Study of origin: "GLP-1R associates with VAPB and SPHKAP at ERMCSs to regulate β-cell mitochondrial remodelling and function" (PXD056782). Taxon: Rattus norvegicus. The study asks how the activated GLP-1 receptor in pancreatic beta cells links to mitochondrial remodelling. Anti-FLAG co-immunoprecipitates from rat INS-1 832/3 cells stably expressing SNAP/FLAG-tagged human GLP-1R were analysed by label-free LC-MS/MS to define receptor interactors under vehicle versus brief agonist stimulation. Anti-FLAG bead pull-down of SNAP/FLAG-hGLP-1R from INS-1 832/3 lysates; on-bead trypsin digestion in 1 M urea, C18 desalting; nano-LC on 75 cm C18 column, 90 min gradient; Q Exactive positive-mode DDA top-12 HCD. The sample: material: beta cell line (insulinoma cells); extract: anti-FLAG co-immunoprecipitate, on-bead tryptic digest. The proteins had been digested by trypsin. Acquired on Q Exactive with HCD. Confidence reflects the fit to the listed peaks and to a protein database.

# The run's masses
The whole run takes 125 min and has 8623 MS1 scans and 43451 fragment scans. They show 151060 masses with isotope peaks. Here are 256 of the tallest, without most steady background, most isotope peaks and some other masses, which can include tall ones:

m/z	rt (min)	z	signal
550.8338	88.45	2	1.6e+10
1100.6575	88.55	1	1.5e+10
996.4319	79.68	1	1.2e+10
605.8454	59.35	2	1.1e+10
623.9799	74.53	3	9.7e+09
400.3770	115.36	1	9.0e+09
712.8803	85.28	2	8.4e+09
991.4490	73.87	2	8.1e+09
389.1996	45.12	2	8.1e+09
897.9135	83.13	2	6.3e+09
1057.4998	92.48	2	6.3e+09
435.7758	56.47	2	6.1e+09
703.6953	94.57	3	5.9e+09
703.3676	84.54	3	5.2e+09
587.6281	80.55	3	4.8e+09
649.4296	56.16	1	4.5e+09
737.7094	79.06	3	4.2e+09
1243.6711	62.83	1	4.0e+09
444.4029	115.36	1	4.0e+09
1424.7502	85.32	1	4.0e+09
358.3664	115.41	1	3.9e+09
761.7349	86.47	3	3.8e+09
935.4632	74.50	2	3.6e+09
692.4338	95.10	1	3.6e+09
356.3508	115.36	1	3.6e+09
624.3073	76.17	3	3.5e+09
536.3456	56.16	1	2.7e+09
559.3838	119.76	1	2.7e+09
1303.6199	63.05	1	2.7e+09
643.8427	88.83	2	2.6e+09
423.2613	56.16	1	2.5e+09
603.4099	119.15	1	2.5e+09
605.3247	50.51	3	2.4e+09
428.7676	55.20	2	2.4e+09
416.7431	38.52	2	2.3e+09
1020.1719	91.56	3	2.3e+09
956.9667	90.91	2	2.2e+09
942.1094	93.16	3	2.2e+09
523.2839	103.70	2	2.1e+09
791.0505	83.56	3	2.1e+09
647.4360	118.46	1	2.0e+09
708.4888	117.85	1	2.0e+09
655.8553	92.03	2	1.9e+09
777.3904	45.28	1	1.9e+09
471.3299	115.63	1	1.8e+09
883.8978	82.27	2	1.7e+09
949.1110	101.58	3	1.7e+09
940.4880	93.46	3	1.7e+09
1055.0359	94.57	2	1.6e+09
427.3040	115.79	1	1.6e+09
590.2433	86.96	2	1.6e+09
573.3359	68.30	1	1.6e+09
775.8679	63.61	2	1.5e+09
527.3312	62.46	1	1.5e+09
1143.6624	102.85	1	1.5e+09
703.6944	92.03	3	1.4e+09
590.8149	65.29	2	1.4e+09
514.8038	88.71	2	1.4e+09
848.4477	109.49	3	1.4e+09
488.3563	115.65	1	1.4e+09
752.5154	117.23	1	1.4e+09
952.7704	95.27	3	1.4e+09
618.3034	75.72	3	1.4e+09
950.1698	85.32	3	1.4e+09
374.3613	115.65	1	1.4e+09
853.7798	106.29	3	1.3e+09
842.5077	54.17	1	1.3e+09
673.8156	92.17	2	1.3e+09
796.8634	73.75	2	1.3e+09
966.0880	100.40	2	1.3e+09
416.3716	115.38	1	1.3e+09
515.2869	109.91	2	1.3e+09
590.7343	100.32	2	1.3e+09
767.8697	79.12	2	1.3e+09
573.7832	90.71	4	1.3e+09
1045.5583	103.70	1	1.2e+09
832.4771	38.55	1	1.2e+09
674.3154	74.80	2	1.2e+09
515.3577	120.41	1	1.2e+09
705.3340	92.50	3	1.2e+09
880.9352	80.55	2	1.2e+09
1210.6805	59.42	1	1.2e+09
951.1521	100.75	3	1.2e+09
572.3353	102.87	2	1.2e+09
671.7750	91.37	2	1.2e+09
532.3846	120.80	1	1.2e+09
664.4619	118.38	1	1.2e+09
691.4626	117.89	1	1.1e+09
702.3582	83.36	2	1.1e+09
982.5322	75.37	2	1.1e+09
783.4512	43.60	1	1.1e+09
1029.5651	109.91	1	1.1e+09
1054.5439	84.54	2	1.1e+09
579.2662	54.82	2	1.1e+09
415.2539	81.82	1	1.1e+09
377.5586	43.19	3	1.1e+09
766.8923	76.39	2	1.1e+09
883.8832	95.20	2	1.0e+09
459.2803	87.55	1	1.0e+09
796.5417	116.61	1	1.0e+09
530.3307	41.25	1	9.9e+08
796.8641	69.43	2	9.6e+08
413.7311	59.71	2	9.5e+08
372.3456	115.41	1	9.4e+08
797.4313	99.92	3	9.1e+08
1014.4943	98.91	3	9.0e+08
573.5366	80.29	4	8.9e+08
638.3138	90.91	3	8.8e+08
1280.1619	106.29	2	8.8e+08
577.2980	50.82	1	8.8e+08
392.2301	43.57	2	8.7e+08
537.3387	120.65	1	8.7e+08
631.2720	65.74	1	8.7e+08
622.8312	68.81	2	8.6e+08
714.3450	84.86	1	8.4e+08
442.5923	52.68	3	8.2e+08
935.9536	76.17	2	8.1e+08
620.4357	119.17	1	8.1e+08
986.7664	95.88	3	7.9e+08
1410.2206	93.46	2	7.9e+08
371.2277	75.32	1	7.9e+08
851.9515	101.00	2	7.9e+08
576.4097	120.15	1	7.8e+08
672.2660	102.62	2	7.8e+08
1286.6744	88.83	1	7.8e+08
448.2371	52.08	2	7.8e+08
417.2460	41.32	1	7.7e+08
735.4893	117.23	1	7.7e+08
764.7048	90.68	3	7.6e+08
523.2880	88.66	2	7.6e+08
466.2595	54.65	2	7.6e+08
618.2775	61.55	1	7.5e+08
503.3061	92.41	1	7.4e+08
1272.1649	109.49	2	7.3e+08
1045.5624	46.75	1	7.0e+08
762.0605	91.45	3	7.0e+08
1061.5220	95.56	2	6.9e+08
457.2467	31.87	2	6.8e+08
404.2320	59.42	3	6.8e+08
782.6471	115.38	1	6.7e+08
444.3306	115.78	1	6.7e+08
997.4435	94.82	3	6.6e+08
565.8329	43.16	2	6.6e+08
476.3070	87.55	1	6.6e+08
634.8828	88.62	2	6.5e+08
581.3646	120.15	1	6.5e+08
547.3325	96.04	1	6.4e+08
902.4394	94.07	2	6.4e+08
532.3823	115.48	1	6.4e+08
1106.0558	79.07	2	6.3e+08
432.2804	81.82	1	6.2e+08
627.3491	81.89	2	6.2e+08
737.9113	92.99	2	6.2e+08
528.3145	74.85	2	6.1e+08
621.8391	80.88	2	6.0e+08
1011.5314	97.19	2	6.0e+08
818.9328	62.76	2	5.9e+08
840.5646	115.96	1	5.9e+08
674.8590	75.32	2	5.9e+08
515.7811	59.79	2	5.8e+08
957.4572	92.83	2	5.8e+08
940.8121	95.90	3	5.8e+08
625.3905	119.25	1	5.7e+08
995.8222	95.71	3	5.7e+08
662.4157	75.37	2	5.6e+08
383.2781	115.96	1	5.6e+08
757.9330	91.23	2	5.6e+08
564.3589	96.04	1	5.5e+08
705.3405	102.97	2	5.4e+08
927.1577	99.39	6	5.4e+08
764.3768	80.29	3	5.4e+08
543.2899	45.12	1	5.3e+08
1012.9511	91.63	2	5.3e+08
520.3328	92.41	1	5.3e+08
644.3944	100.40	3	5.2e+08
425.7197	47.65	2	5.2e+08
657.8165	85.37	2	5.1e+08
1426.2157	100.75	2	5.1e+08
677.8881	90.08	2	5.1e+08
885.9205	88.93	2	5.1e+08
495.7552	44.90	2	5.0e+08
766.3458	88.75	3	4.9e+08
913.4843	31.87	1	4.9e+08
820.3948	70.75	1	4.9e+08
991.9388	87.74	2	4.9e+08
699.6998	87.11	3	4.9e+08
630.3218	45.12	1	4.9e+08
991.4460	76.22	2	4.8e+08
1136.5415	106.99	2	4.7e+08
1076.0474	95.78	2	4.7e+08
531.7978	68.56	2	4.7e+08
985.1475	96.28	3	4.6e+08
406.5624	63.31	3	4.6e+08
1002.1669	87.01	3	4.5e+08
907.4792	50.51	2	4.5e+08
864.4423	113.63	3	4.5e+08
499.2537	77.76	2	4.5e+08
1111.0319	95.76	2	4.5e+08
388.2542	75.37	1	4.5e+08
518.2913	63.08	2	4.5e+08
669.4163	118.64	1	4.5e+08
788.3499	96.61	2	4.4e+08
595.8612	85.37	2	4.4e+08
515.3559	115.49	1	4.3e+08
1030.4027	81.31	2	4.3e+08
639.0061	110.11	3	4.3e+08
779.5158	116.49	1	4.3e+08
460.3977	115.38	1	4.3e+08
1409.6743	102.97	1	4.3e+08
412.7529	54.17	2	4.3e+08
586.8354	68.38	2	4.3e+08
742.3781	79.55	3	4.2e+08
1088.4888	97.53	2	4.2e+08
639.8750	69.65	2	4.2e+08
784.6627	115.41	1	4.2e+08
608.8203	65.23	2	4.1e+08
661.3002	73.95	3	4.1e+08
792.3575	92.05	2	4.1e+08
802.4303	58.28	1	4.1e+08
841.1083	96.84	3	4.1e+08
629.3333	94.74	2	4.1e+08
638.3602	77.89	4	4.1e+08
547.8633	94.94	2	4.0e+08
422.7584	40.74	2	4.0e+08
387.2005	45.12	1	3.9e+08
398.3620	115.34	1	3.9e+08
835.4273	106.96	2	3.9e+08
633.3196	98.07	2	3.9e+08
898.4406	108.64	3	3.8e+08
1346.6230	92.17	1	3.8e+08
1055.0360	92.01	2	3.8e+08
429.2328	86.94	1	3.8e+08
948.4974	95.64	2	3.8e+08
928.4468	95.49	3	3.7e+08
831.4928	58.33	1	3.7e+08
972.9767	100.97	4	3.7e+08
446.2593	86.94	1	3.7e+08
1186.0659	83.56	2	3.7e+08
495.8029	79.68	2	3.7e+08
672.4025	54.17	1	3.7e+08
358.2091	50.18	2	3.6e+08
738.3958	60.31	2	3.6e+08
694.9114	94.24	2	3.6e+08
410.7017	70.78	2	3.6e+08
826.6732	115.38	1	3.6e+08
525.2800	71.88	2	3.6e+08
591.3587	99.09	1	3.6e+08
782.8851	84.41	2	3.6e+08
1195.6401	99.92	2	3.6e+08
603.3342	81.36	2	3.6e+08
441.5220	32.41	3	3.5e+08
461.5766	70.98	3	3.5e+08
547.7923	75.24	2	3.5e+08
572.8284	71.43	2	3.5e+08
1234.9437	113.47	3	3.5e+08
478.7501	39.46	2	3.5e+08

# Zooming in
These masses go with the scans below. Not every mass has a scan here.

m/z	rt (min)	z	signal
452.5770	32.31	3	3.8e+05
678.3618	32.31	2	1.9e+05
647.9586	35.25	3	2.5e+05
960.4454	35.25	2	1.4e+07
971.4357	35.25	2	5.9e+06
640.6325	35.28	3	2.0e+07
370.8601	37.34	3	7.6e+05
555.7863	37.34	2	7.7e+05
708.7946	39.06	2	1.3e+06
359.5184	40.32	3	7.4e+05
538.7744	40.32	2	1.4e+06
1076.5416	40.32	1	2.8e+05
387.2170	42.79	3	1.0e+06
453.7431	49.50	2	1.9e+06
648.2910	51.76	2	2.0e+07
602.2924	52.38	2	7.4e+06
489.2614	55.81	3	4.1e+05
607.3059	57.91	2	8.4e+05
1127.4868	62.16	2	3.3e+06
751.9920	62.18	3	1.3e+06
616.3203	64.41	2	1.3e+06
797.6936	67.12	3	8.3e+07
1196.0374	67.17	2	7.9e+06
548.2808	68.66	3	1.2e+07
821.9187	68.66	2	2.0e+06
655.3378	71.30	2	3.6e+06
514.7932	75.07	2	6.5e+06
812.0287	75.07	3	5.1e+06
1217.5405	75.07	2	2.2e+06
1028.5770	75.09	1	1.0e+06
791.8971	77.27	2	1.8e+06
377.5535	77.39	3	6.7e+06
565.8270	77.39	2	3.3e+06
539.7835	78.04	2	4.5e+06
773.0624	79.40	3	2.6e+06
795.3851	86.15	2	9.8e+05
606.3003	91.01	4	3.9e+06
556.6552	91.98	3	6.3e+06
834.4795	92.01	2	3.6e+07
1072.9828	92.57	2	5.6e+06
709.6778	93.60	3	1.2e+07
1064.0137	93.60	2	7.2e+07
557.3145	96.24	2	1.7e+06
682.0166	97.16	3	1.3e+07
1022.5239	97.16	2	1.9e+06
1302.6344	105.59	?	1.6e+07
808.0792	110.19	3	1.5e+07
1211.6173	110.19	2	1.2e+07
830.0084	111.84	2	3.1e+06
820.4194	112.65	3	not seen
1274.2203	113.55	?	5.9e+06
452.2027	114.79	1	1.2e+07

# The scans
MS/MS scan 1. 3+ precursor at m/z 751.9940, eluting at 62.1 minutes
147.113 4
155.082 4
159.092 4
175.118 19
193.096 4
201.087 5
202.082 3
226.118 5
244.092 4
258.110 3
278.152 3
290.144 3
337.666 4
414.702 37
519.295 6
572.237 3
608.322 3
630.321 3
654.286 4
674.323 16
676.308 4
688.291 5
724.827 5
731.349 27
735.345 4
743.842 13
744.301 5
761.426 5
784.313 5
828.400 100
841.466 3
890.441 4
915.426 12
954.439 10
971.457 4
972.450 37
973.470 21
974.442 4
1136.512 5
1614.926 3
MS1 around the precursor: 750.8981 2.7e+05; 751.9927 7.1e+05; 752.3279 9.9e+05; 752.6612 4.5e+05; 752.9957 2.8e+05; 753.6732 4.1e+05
Interpretation: AENNSGVESSSGYGSPGPTWDR
Est. probability: 0.90
Assigned peaks:
175.118  y1
290.144  y2
674.323  y5
337.666  y5++
731.349  y6
828.400  y7
414.702  y7++
915.426  y8
972.450  y9
201.087  b2
954.439  y9-H2O
654.286  b7-H2O
784.313  b8-NH3
155.082  PG internal
202.082  NS internal
244.092  EN internal
159.092  Imm-W

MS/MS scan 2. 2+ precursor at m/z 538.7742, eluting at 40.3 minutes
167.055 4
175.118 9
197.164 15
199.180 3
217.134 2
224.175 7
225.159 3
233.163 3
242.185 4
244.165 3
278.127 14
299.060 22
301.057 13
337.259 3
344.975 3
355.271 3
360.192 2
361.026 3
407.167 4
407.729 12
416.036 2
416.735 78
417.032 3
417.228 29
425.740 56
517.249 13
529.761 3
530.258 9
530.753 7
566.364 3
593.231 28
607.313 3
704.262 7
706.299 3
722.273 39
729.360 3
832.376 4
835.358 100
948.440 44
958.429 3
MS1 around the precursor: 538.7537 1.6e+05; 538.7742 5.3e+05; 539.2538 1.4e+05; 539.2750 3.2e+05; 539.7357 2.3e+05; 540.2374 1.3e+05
Interpretation: KLLEGEECR
Est. probability: 0.99
Assigned peaks:
175.118  y1
278.127  y2
407.167  y3
593.231  y5
722.273  y6
835.358  y7
948.440  y8
242.185  b2
355.271  b3
704.262  y6-H2O
224.175  b2-H2O
225.159  b2-NH3
337.259  b3-H2O
529.761  precursor-H2O++
530.258  precursor-NH3++

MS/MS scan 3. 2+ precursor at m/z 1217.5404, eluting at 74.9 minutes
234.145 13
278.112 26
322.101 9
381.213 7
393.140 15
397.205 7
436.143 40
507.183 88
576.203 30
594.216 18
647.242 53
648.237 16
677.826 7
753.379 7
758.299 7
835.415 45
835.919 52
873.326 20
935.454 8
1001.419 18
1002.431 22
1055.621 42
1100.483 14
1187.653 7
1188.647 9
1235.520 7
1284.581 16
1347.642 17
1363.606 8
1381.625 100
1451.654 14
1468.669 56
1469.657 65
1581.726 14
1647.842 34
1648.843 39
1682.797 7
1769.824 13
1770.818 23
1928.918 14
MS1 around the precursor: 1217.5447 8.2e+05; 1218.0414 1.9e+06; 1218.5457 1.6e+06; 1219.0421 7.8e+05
Interpretation: [+43.0058]-DYNASASTISPPSSMEEDKFSK
Est. probability: 0.90
Assigned peaks:
234.145  y2
381.213  y3
753.379  y6
1100.483  y9
1284.581  y11
1381.625  y12
1468.669  y13
1581.726  y14
1682.797  y15
1769.824  y16
322.101  b2
436.143  b3
507.183  b4
594.216  b5
1363.606  y12-H2O
1451.654  y13-NH3
576.203  b5-H2O
647.242  b6-H2O
648.237  b6-NH3
278.112  YN internal
1770.818  y16 isotope

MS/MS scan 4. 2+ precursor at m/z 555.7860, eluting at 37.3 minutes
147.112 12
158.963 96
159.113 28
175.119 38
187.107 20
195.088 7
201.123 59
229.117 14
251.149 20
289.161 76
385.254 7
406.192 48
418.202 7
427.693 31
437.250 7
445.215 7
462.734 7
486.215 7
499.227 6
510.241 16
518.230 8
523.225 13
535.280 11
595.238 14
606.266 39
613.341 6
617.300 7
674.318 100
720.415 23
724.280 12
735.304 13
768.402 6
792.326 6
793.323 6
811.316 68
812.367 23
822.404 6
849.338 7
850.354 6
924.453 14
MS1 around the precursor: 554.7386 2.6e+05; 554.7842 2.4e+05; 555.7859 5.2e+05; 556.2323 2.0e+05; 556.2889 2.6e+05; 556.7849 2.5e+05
Interpretation: SVLHGVNDNR
Est. probability: 0.99
Assigned peaks:
175.119  y1
289.161  y2
518.230  y4
617.300  y5
674.318  y6
406.192  y7++
924.453  y8
462.734  y8++
187.107  b2
437.250  b4
822.404  b8
159.113  a2

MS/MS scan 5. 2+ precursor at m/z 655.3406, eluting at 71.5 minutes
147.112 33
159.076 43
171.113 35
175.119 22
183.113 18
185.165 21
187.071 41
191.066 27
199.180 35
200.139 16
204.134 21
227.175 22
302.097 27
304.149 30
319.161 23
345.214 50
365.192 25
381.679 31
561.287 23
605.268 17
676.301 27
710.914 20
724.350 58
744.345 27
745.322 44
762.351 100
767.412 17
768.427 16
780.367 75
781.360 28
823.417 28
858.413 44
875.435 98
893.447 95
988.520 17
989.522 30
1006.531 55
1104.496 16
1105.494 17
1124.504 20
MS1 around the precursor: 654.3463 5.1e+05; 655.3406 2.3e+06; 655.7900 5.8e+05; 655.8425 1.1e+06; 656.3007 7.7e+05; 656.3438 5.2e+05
Interpretation: QHVQEASILLGD
Est. probability: 0.90
Assigned peaks:
191.066  y2
304.149  y3
365.192  b3
780.367  b7
893.447  b8
1006.531  b9
605.268  b5-NH3
676.301  b6-NH3
762.351  b7-H2O
381.679  b7-H2O++
875.435  b8-H2O
988.520  b9-H2O
159.076  AS internal
171.113  LG internal
199.180  IL-CO internal
227.175  IL internal
Another precursor seems to contribute: DADDAVYELDGK (2+, m/z 655.79): y1 147.112, b2 187.071, y2 204.134, b3 302.097, y3 319.161, y5 561.287, y6 724.350, y7 823.417, y10 1124.504

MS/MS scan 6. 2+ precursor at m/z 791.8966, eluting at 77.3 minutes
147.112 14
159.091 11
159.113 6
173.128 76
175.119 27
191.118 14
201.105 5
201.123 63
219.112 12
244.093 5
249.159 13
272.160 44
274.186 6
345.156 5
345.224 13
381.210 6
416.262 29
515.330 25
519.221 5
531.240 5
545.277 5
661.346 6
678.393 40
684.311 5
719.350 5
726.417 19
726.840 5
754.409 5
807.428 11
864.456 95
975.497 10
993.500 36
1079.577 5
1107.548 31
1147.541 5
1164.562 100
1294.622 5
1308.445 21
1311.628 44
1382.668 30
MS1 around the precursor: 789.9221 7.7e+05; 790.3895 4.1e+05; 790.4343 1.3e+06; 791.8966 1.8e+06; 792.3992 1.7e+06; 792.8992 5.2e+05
Interpretation: SIAFGNEGEYVAAVR
Est. probability: 0.99
Assigned peaks:
175.119  y1
274.186  y2
345.224  y3
416.262  y4
515.330  y5
678.393  y6
807.428  y7
864.456  y8
993.500  y9
1107.548  y10
1164.562  y11
1311.628  y12
1382.668  y13
201.123  b2
272.160  b3
975.497  y9-H2O
1147.541  y11-NH3
173.128  a2
191.118  AF-CO internal
219.112  AF internal
244.093  NE internal

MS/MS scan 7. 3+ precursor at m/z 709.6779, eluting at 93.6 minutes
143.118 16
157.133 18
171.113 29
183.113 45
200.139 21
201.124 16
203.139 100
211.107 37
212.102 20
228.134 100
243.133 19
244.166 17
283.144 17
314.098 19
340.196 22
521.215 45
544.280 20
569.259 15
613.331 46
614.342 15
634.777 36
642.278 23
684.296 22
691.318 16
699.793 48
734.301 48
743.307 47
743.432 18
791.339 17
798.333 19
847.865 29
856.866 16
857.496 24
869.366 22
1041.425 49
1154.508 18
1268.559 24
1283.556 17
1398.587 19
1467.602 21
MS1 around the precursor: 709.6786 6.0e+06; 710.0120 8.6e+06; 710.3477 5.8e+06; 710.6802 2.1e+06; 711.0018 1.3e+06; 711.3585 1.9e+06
Interpretation: LNPNKDNDGGAGDLEDSLVAL
Est. probability: 0.90
Assigned peaks:
203.139  y2
228.134  b2
1268.559  b13
634.777  b13++
691.318  b14++
856.866  b17++
211.107  b2-NH3
847.865  b17-H2O++
200.139  a2
340.196  PNK internal
684.296  PNKDND internal

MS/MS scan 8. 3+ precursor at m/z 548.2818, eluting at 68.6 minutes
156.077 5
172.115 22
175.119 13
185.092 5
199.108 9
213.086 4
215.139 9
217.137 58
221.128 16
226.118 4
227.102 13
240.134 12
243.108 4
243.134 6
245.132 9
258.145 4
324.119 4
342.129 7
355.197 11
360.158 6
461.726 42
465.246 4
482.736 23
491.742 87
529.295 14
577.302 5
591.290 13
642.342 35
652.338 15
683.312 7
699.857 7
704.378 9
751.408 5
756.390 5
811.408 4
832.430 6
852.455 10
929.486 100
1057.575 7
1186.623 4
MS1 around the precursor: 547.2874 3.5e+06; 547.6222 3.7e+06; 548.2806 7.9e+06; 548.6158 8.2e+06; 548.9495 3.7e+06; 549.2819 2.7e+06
Interpretation: MLDPEKPQLGMIDR
Est. probability: 0.99
Assigned peaks:
175.119  y1
591.290  y5
704.378  y6
832.430  y7
929.486  y8
465.246  y8++
1057.575  y9
529.295  y9++
1186.623  y10
642.342  y11++
699.857  y12++
756.390  y13++
245.132  b2
360.158  b3
811.408  b7
461.726  b8-NH3++
217.137  a2
185.092  DP-CO internal
199.108  PE-CO internal
213.086  DP internal
226.118  PQ internal
227.102  PE internal
240.134  EK-H2O internal
258.145  EK internal
324.119  DPE-H2O internal
342.129  DPE internal
355.197  PEK internal

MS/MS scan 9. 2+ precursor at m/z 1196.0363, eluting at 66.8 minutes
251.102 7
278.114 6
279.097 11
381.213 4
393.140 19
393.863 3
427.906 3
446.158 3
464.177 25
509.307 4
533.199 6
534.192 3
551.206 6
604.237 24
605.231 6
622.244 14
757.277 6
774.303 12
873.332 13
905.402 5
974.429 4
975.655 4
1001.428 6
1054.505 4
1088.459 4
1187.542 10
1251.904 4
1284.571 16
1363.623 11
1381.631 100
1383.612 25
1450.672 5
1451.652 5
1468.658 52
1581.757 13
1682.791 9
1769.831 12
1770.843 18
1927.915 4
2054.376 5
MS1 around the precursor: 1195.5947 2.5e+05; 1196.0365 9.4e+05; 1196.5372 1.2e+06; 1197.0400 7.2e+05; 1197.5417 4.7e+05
Against scan 3, the neutral mass is about 43.01 Da lighter. Recurring here: that scan's y3, y11, y12, y13, y14, y15 and y16. Shifted by that mass: that scan's b2 to 279.097, b3 to 393.140, b4 to 464.177, b5 to 551.206.
Interpretation: DYNASASTISPPSSMEEDKFSK
Est. probability: 0.99
Assigned peaks:
381.213  y3
509.307  y4
1284.571  y11
1381.631  y12
1468.658  y13
1581.757  y14
1682.791  y15
1769.831  y16
1927.915  y18
279.097  b2
393.140  b3
464.177  b4
551.206  b5
622.244  b6
1363.623  y12-H2O
1451.652  y13-NH3
533.199  b5-H2O
604.237  b6-H2O
905.402  b9-H2O
251.102  a2
278.114  YN internal
1770.843  y16 isotope

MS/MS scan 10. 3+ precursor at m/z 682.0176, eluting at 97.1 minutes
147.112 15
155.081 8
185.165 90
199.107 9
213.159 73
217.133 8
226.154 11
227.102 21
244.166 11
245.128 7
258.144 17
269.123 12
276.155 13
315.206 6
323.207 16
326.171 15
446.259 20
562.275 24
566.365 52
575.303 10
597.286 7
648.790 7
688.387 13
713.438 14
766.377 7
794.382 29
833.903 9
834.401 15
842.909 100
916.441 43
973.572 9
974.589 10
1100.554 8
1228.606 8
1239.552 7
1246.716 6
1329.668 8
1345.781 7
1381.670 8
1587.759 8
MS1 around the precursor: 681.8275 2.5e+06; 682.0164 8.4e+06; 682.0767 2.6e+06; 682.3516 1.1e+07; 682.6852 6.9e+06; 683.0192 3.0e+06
Interpretation: VLFPGNSTQYNILEGLEK plus a sodium ion in place of a proton (+21.982 Da), site not determined
Est. probability: 0.90
Assigned peaks:
147.112  y1
276.155  y2
446.259  y4
597.286  y5
1100.554  y9
1228.606  y10
1329.668  y11
1587.759  y14
794.382  y14++
842.909  y15++
562.275  y15+++
916.441  y16++
213.159  b2
258.144  y2-H2O
833.903  y15-H2O++
834.401  y15-NH3++
185.165  a2
155.081  PG internal
217.133  FP-CO internal
245.128  FP internal
269.123  PGN internal

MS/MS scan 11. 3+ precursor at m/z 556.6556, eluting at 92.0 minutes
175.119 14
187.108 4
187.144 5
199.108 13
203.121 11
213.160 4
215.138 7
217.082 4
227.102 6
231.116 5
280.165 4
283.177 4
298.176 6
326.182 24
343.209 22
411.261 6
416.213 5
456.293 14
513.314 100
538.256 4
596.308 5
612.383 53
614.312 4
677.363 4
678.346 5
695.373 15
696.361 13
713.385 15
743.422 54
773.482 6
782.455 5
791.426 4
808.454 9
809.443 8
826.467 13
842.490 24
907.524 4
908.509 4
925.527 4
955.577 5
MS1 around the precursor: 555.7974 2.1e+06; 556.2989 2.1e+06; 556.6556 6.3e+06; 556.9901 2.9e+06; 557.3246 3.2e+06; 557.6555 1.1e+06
Interpretation: LTNSPTVIVMVGLPAR
Est. probability: 0.99
Assigned peaks:
175.119  y1
343.209  y3
456.293  y4
513.314  y5
612.383  y6
743.422  y7
842.490  y8
955.577  y9
215.138  b2
416.213  b4
614.312  b6
713.385  b7
826.467  b8
925.527  b9
326.182  y3-NH3
596.308  b6-H2O
695.373  b7-H2O
696.361  b7-NH3
808.454  b8-H2O
809.443  b8-NH3
907.524  b9-H2O
908.509  b9-NH3
187.144  a2
199.108  PT internal
203.121  VM-CO internal
213.160  VI internal
231.116  VM internal
280.165  PTV-H2O internal
298.176  PTV internal
411.261  PTVI internal

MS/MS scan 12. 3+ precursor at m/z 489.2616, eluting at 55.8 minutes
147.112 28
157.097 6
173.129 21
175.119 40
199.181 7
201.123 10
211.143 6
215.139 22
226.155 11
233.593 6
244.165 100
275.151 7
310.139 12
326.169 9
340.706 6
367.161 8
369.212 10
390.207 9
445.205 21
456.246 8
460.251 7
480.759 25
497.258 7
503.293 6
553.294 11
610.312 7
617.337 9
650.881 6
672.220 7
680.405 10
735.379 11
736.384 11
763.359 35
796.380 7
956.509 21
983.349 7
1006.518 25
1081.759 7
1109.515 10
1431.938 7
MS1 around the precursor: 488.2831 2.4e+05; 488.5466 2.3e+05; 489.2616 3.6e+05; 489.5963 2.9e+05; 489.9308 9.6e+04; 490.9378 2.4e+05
Interpretation: LSMKPLGEGPPDPK
Est. probability: 0.98
Assigned peaks:
147.112  y1
244.165  y2
456.246  y4
553.294  y5
610.312  y6
796.380  y8
1006.518  y10
201.123  b2
226.155  y2-H2O
497.258  b10-NH3++
173.129  a2
310.139  PPD internal
367.161  GPPD internal

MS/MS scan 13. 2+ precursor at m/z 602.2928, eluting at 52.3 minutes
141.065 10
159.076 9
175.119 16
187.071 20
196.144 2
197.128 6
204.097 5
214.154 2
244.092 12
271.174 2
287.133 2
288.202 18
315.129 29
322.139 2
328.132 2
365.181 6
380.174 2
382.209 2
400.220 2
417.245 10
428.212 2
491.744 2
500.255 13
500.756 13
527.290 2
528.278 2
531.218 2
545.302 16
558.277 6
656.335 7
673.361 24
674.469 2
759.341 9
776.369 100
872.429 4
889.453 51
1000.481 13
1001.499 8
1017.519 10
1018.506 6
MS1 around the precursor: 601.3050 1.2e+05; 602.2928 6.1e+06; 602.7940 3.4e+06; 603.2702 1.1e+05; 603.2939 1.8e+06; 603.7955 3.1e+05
Interpretation: ADQLCQQELR
Est. probability: 0.99
Assigned peaks:
175.119  y1
288.202  y2
417.245  y3
545.302  y4
673.361  y5
776.369  y6
889.453  y7
1017.519  y8
187.071  b2
315.129  b3
428.212  b4
531.218  b5
271.174  y2-NH3
400.220  y3-NH3
527.290  y4-H2O
528.278  y4-NH3
656.335  y5-NH3
759.341  y6-NH3
380.174  y6-NH3++
872.429  y7-NH3
1000.481  y8-NH3
500.255  y8-H2O++
159.076  a2
287.133  a3
244.092  DQ internal
500.756  y8-H2O++ isotope

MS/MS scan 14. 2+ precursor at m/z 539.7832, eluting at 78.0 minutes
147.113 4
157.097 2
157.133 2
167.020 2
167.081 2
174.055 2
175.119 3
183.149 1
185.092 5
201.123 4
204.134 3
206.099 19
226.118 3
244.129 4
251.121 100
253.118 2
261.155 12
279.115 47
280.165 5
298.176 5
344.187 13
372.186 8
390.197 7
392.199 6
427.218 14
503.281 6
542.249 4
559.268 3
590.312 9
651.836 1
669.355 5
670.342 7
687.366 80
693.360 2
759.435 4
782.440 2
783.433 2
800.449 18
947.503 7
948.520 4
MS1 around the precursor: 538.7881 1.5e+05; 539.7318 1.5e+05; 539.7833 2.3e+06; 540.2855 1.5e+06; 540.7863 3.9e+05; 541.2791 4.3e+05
Interpretation: MFLPSLENK
Est. probability: 0.99
Assigned peaks:
147.113  y1
261.155  y2
390.197  y3
503.281  y4
590.312  y5
687.366  y6
344.187  y6++
800.449  y7
279.115  b2
392.199  b3
244.129  y2-NH3
372.186  y3-H2O
669.355  y6-H2O
670.342  y6-NH3
782.440  y7-H2O
251.121  a2
157.097  PS-CO internal
167.081  PS-H2O internal
185.092  PS internal
201.123  SL internal
280.165  LPS-H2O internal
298.176  LPS internal
427.218  PSLE internal

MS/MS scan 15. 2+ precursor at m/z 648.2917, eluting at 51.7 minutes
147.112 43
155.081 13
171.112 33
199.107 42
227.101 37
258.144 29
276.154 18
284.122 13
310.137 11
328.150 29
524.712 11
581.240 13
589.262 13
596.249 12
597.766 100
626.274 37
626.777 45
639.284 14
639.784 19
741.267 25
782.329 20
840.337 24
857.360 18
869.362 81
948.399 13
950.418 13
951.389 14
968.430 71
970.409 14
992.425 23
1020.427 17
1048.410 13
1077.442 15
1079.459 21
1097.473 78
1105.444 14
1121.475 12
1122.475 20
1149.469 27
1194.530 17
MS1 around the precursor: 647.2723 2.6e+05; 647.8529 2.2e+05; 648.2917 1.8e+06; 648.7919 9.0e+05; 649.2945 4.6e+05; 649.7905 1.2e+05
Interpretation: unassigned

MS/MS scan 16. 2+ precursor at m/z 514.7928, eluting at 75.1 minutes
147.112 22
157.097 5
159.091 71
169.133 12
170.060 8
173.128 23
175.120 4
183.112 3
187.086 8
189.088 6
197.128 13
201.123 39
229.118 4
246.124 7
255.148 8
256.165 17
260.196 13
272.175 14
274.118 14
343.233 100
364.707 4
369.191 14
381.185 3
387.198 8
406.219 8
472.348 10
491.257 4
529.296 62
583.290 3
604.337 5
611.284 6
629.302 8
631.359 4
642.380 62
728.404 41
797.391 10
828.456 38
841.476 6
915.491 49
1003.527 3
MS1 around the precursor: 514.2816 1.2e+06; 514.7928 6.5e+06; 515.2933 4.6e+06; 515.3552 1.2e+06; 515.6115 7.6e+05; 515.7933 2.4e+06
Interpretation: ISWLGEPVK
Est. probability: 0.99
Assigned peaks:
147.112  y1
343.233  y3
529.296  y5
642.380  y6
828.456  y7
915.491  y8
201.123  b2
387.198  b3
406.219  y7-NH3++
183.112  b2-H2O
369.191  b3-H2O
173.128  a2
169.133  PV-CO internal
197.128  PV internal
246.124  SW-CO internal
274.118  SW internal
159.091  Imm-W

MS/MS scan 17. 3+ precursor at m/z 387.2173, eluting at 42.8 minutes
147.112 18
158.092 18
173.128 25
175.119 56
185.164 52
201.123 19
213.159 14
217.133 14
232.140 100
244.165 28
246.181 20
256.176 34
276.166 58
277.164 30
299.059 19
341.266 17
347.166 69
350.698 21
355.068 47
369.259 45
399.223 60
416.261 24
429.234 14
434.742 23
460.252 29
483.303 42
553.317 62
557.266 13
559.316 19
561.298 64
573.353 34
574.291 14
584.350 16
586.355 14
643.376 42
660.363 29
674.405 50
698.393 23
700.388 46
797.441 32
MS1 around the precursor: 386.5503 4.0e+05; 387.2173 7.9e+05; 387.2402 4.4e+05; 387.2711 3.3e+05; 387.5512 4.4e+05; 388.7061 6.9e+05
Interpretation: YKAPFHQLR
Est. probability: 0.99
Assigned peaks:
175.119  y1
416.261  y3
553.317  y4
277.164  y4++
700.388  y5
350.698  y5++
797.441  y6
399.223  y6++
434.742  y7++
460.252  b4
158.092  y1-NH3

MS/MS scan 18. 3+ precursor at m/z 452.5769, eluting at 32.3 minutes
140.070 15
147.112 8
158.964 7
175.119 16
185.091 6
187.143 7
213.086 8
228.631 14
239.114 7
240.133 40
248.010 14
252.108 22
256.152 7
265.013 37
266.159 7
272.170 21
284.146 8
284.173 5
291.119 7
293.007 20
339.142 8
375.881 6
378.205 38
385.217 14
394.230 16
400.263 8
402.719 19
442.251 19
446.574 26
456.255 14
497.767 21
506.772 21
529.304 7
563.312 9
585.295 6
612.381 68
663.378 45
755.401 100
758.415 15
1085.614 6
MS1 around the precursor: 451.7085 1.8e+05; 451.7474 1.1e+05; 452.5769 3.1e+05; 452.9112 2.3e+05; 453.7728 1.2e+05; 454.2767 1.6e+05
Interpretation: ETIEKPEEKPR
Est. probability: 0.99
Assigned peaks:
175.119  y1
272.170  y2
400.263  y3
529.304  y4
755.401  y6
378.205  y6++
442.251  y7++
506.772  y8++
563.312  y9++
375.881  y9+++
256.152  y4-H2O++
497.767  y8-H2O++
213.086  b2-H2O
446.574  precursor-H2O+++

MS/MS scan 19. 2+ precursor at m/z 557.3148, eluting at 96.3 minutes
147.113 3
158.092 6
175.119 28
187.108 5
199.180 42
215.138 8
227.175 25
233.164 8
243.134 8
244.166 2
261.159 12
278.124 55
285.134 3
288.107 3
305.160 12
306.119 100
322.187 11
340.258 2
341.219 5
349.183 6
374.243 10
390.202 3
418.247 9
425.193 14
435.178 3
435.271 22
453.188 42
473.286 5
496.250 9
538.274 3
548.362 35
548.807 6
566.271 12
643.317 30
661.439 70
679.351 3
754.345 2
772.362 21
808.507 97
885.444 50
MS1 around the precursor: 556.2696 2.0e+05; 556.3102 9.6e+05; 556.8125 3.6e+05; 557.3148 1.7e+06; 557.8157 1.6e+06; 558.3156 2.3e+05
Interpretation: AN[-17.0265]HFLILFR
Est. probability: 0.75
Assigned peaks:
175.119  y1
322.187  y2
435.271  y3
661.439  y5
808.507  y6
473.286  y7++
306.119  b3
453.188  b4
566.271  b5
679.351  b6
158.092  y1-NH3
305.160  y2-NH3
418.247  y3-NH3
288.107  b3-H2O
435.178  b4-H2O
278.124  a3
425.193  a4
538.274  a5
199.180  LI-CO internal
227.175  LI internal
233.164  FL-CO internal
261.159  FL internal
285.134  HF internal
340.258  LIL internal
374.243  FLI internal

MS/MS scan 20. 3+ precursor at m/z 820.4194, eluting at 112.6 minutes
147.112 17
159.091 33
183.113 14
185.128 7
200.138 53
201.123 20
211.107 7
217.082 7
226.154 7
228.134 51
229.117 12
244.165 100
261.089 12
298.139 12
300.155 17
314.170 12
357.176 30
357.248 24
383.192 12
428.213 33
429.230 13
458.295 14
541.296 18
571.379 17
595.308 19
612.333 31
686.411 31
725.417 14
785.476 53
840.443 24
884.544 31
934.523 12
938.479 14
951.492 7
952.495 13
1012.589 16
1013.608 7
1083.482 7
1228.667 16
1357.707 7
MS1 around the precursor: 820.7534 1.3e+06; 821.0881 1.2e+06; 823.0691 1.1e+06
Interpretation: NLEALALDMMESEQVVDLTLPK
Est. probability: 0.99
Assigned peaks:
147.112  y1
244.165  y2
357.248  y3
458.295  y4
571.379  y5
686.411  y6
785.476  y7
884.544  y8
1228.667  y11
1357.707  y12
228.134  b2
357.176  b3
428.213  b4
541.296  b5
612.333  b6
725.417  b7
840.443  b8
226.154  y2-H2O
211.107  b2-NH3
595.308  b6-NH3
200.138  a2
185.128  AL internal
201.123  LD-CO internal
217.082  ES internal
229.117  LD internal
261.089  ME internal
300.155  ALD internal
314.170  LEA internal
429.230  VDLT internal

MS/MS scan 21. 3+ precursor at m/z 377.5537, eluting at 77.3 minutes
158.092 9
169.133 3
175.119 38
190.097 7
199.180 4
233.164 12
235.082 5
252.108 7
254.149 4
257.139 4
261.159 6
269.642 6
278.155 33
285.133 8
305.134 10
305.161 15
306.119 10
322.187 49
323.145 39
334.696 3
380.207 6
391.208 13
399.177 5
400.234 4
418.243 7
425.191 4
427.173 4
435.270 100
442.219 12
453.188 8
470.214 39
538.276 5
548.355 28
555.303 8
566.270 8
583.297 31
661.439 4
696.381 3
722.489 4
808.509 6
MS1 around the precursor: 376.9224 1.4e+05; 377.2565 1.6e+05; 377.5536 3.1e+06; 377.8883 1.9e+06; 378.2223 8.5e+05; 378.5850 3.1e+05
Interpretation: ANHFLILFR
Est. probability: 0.99
Assigned peaks:
175.119  y1
322.187  y2
435.270  y3
548.355  y4
661.439  y5
808.509  y6
323.145  b3
470.214  b4
583.297  b5
696.381  b6
305.161  y2-NH3
418.243  y3-NH3
305.134  b3-H2O
306.119  b3-NH3
453.188  b4-NH3
566.270  b5-NH3
158.092  a2
442.219  a4
555.303  a5
233.164  FL-CO internal
252.108  NH internal
257.139  HF-CO internal
261.159  FL internal
285.133  HF internal
399.177  NHF internal

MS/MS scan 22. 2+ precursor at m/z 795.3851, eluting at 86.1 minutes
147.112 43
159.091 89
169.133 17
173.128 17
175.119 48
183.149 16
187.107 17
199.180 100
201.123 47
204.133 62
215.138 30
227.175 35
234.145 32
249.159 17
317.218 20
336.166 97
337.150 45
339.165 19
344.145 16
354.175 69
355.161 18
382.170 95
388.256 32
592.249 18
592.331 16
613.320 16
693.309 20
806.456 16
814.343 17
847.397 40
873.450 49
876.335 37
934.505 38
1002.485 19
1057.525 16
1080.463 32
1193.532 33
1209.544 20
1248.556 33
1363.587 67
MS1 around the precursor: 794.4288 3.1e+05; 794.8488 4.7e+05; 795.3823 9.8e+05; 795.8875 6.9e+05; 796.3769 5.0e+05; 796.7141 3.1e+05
Interpretation: ILDDMEGNQWALGK
Est. probability: 0.99
Assigned peaks:
147.112  y1
204.133  y2
317.218  y3
388.256  y4
873.450  y8
1002.485  y9
1248.556  y11
1363.587  y12
227.175  b2
187.107  y2-NH3
199.180  a2
344.145  LDD internal
159.091  Imm-W

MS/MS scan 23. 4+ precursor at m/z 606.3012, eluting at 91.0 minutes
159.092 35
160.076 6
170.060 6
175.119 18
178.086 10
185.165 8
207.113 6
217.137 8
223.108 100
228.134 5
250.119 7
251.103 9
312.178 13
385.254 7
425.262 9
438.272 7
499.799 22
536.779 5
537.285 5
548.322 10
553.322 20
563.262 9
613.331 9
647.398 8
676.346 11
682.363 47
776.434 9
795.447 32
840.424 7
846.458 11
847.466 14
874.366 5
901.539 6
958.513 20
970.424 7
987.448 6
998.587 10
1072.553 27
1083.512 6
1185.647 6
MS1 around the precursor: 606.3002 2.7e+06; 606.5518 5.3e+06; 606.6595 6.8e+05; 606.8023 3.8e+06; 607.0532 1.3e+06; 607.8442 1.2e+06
Interpretation: SYWEDNKNSLINYLEQIHR
Est. probability: 0.99
Assigned peaks:
175.119  y1
312.178  y2
425.262  y3
553.322  y4
682.363  y5
795.447  y6
958.513  y7
1072.553  y8
536.779  y8++
1185.647  y9
251.103  b2
223.108  a2
228.134  IN internal
159.092  Imm-W
537.285  y8++ isotope

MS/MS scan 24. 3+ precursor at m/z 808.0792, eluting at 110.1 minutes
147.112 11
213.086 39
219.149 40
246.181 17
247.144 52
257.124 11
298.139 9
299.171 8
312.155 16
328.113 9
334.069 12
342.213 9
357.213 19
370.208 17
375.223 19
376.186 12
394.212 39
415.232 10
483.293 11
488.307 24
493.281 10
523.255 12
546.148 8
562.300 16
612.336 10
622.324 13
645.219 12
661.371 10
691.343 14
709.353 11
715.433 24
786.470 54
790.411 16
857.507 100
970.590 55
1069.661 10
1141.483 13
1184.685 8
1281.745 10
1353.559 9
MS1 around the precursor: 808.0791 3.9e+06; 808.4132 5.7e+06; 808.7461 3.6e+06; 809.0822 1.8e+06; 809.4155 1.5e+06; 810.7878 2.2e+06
Interpretation: VFFVESVCDDPDVIAANILEVK
Est. probability: 0.99
Assigned peaks:
147.112  y1
246.181  y2
375.223  y3
488.307  y4
715.433  y6
786.470  y7
857.507  y8
970.590  y9
1069.661  y10
1184.685  y11
1281.745  y12
247.144  b2
394.212  b3
493.281  b4
622.324  b5
709.353  b6
1141.483  b10
1353.559  b12
357.213  y3-H2O
691.343  b6-H2O
790.411  b7-H2O
219.149  a2
213.086  DP internal
257.124  AAN internal
299.171  ANI internal
312.155  PDV internal
328.113  DDP internal
334.069  CDD internal
370.208  IAAN internal
376.186  FVE internal
523.255  FFVE internal

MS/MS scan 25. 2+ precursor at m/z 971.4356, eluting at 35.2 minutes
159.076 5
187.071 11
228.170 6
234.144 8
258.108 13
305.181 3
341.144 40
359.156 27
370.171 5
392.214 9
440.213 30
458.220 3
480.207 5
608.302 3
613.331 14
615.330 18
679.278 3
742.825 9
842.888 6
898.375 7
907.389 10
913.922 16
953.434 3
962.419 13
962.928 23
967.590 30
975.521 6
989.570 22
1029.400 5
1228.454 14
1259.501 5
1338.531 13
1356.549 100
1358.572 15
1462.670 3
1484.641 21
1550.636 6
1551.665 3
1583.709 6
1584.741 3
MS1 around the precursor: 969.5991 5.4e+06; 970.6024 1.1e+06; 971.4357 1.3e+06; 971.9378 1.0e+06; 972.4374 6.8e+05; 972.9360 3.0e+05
Interpretation: DAATVKPTENNEEESASK with a sodium ion in place of a proton (+21.982 Da) (unlocalised)
Est. probability: 0.90
Assigned peaks:
234.144  y2
305.181  y3
392.214  y4
1029.400  y9
1259.501  y11
1356.549  y12
1484.641  y13
742.825  y13++
1583.709  y14
842.888  y15++
913.922  y17++
187.071  b2
258.108  b3
359.156  b4
458.220  b5
1550.636  b14
898.375  b17++
1338.531  y12-H2O
341.144  b4-H2O
440.213  b5-H2O
159.076  a2
962.419  precursor-H2O++
962.928  precursor-NH3++
228.170  VK internal

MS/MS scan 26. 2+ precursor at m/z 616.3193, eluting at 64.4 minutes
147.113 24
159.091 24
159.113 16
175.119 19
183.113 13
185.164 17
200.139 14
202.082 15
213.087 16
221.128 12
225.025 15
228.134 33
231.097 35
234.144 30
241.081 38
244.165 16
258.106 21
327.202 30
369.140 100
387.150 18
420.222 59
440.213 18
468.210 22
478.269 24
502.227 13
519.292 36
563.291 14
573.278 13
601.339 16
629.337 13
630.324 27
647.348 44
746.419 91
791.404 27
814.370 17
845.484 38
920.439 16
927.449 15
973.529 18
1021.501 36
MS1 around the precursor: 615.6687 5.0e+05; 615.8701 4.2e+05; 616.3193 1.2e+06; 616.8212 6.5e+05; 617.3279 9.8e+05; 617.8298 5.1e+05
Interpretation: EEQVVQVWSK
Est. probability: 0.99
Assigned peaks:
147.113  y1
234.144  y2
420.222  y3
519.292  y4
647.348  y5
746.419  y6
845.484  y7
973.529  y8
387.150  b3
629.337  y5-H2O
630.324  y5-NH3
478.269  y8-H2O++
241.081  b2-H2O
369.140  b3-H2O
468.210  b4-H2O
231.097  a2
200.139  QV-CO internal
228.134  QV internal
258.106  EQ internal
327.202  QVV internal
159.091  Imm-W

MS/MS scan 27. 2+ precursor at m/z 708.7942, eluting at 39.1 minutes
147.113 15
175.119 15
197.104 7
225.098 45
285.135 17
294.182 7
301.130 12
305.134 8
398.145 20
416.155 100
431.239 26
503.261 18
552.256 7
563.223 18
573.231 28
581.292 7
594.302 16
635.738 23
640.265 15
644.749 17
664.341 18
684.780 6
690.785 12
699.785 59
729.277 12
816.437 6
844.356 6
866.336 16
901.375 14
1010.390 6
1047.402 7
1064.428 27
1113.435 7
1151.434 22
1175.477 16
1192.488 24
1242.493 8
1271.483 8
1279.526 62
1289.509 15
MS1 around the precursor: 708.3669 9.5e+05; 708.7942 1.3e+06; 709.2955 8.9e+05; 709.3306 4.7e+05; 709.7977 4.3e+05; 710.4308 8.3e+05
Interpretation: HSQYNVDGSMEK with a sodium ion in place of a proton (+21.982 Da); the site is not settled
Est. probability: 0.90
Assigned peaks:
147.113  y1
573.231  y5
1064.428  y9
1192.488  y10
1279.526  y11
640.265  y11++
225.098  b2
844.356  b7
901.375  b8
635.738  b11++
1047.402  y9-NH3
197.104  a2
699.785  precursor-H2O++

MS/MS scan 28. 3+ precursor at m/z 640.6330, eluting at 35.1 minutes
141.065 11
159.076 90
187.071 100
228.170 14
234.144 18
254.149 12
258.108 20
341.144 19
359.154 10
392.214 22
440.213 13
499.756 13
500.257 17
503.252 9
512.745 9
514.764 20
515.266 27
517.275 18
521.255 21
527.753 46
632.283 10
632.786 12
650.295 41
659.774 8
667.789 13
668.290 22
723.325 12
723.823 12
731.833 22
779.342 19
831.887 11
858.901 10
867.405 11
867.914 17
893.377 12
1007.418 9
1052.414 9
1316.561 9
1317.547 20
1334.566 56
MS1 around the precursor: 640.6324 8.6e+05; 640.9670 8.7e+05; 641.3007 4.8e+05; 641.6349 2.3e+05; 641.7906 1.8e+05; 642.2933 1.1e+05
Relative to scan 25, this peptide measures about 21.98 Da lighter. The peaks in common include scan 25's b2, b3, b4, y2 and y4. Shifted by that mass, divided by the ion's charge: that scan's y9 to 1007.418, y12 to 1334.566, y13++ to 731.833, y15++ to 831.887.
Interpretation: DAATVKPTENNEEESASK
Est. probability: 0.99
Assigned peaks:
234.144  y2
392.214  y4
521.255  y5
650.295  y6
779.342  y7
893.377  y8
1007.418  y9
1334.566  y12
667.789  y12++
731.833  y13++
831.887  y15++
867.405  y16++
187.071  b2
258.108  b3
359.154  b4
632.283  y6-H2O
1316.561  y12-H2O
1317.547  y12-NH3
723.325  y13-NH3++
858.901  y16-NH3++
341.144  b4-H2O
440.213  b5-H2O
159.076  a2
228.170  VK internal
723.823  y13-NH3++ isotope
867.914  y16++ isotope

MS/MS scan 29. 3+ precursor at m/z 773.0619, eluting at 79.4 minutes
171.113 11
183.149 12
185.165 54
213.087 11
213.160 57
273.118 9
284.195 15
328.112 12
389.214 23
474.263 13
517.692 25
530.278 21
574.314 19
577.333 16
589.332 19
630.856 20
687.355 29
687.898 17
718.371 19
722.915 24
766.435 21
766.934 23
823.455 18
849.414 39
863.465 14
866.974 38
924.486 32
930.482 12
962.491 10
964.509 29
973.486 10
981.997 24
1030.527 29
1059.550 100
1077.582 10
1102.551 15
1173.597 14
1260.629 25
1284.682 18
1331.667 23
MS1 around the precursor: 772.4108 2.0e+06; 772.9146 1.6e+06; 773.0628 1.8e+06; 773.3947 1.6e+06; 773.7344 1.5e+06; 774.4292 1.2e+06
Interpretation: LGSPDDSNSALLSLPGYRPTTR
Est. probability: 0.99
Assigned peaks:
474.263  y4
574.314  y10++
630.856  y11++
722.915  y13++
766.435  y14++
823.455  y15++
866.974  y16++
924.486  y17++
981.997  y18++
1030.527  y19++
687.355  y19+++
1102.551  y21++
171.113  b2
930.482  y8-NH3
973.486  y18-NH3++
273.118  NSA internal
328.112  PDD internal
766.934  y14++ isotope
Another precursor seems to contribute: VLASNPIMESIGNAK (2+, m/z 772.41): b2 213.160, b3 284.195, y4 389.214, y6 589.332, y7 718.371, y8 849.414, y9 962.491, y10 1059.550, y11 1173.597, y12 1260.629, y13 1331.667

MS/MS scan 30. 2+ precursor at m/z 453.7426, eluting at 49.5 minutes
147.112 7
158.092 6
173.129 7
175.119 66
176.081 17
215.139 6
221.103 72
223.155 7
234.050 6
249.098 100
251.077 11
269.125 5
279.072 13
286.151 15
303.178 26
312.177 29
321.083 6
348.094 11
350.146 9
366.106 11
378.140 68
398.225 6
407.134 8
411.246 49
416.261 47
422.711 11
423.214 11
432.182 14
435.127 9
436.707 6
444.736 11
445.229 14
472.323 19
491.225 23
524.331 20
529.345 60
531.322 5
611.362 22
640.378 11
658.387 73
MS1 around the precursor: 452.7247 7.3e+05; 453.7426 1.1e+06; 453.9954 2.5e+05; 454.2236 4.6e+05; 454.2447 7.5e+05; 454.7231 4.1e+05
Interpretation: [-17.0265]-QHELLQR
Est. probability: 0.99
Assigned peaks:
175.119  y1
303.178  y2
416.261  y3
529.345  y4
658.387  y5
398.225  y6++
249.098  b2
378.140  b3
491.225  b4
158.092  y1-NH3
286.151  y2-NH3
640.378  y5-H2O
221.103  a2
350.146  a3
444.736  precursor-H2O++
445.229  precursor-NH3++

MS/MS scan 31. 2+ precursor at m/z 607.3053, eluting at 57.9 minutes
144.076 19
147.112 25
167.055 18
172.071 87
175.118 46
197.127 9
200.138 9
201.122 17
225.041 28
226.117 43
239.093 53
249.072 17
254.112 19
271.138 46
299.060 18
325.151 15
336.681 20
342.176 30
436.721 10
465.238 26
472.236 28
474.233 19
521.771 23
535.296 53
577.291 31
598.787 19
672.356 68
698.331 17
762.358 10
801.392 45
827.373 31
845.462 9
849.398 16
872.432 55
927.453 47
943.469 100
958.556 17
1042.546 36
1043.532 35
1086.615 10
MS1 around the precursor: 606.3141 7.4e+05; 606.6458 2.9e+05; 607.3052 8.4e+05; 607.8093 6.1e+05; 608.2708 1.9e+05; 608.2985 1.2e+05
Interpretation: [+43.0058]-QVAAEHGFGVR
Est. probability: 0.85
Assigned peaks:
175.118  y1
535.296  y5
672.356  y6
336.681  y6++
801.392  y7
872.432  y8
436.721  y8++
943.469  y9
472.236  y9++
1042.546  y10
521.771  y10++
172.071  b1
271.138  b2
342.176  b3
254.112  b2-NH3
325.151  b3-NH3
144.076  a1
598.787  precursor-NH3++

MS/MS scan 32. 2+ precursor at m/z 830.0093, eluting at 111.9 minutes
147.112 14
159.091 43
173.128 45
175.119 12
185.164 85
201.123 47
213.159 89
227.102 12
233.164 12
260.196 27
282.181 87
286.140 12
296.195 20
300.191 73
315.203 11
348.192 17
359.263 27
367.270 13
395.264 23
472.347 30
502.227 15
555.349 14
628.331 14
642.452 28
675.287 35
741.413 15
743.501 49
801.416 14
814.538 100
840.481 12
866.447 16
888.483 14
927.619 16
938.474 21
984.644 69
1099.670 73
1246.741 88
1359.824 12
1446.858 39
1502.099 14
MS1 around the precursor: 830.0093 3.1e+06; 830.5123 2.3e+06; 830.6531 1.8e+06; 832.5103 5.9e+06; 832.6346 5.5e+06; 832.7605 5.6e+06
Interpretation: VLSLFDGIATGLLVLK
Est. probability: 0.99
Assigned peaks:
147.112  y1
260.196  y2
359.263  y3
472.347  y4
642.452  y6
743.501  y7
814.538  y8
927.619  y9
984.644  y10
1099.670  y11
1246.741  y12
1359.824  y13
1446.858  y14
213.159  b2
300.191  b3
282.181  b3-H2O
395.264  b4-H2O
185.164  a2
173.128  LS-CO internal
201.123  LS internal
286.140  DGI internal
348.192  SLF internal

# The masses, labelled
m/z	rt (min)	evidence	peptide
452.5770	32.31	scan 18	ETIEKPEEKPR
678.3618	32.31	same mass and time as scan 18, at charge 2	ETIEKPEEKPR
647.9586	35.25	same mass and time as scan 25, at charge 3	DAATVKPTENNEEESASK with a sodium ion in place of a proton (+21.982 Da); the site is not settled
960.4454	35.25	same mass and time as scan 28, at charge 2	DAATVKPTENNEEESASK
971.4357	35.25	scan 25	DAATVKPTENNEEESASK plus a sodium ion in place of a proton (+21.982 Da), site not determined
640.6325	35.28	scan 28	DAATVKPTENNEEESASK
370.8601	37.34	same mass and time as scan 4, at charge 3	SVLHGVNDNR
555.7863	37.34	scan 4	SVLHGVNDNR
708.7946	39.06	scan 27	HSQYNVDGSMEK with a sodium ion in place of a proton (+21.982 Da) (unlocalised)
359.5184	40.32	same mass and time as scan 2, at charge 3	KLLEGEECR
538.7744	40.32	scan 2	KLLEGEECR
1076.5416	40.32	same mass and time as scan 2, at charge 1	KLLEGEECR
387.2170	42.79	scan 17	YKAPFHQLR
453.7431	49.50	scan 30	[-17.0265]-QHELLQR
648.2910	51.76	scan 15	unassigned
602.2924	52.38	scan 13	ADQLCQQELR
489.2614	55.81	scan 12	LSMKPLGEGPPDPK
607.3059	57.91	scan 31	[+43.0058]-QVAAEHGFGVR
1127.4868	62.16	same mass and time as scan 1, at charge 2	AENNSGVESSSGYGSPGPTWDR
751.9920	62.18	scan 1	AENNSGVESSSGYGSPGPTWDR
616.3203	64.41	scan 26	EEQVVQVWSK
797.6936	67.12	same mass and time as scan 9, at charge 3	DYNASASTISPPSSMEEDKFSK
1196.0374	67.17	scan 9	DYNASASTISPPSSMEEDKFSK
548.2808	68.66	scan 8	MLDPEKPQLGMIDR
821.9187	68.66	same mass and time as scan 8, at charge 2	MLDPEKPQLGMIDR
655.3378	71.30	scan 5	QHVQEASILLGD
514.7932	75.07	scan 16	ISWLGEPVK
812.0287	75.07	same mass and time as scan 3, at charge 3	[+43.0058]-DYNASASTISPPSSMEEDKFSK
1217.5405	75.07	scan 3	[+43.0058]-DYNASASTISPPSSMEEDKFSK
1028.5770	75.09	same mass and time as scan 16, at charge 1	ISWLGEPVK
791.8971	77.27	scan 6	SIAFGNEGEYVAAVR
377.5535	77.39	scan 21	ANHFLILFR
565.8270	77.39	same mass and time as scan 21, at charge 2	ANHFLILFR
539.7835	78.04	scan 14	MFLPSLENK
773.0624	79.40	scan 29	LGSPDDSNSALLSLPGYRPTTR
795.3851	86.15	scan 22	ILDDMEGNQWALGK
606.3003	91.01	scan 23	SYWEDNKNSLINYLEQIHR
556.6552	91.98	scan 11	LTNSPTVIVMVGLPAR
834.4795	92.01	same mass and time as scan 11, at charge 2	LTNSPTVIVMVGLPAR
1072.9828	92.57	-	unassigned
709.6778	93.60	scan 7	LNPNKDNDGGAGDLEDSLVAL
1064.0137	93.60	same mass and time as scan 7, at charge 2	LNPNKDNDGGAGDLEDSLVAL
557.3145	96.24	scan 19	AN[-17.0265]HFLILFR (uncertain)
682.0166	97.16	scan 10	VLFPGNSTQYNILEGLEK and a sodium ion in place of a proton (+21.982 Da), position not fixed by the fragments
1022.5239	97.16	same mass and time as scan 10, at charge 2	VLFPGNSTQYNILEGLEK plus a sodium ion in place of a proton (+21.982 Da), site not determined
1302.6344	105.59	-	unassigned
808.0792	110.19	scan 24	VFFVESVCDDPDVIAANILEVK
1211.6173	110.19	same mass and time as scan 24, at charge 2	VFFVESVCDDPDVIAANILEVK
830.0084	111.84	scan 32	VLSLFDGIATGLLVLK
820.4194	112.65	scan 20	NLEALALDMMESEQVVDLTLPK
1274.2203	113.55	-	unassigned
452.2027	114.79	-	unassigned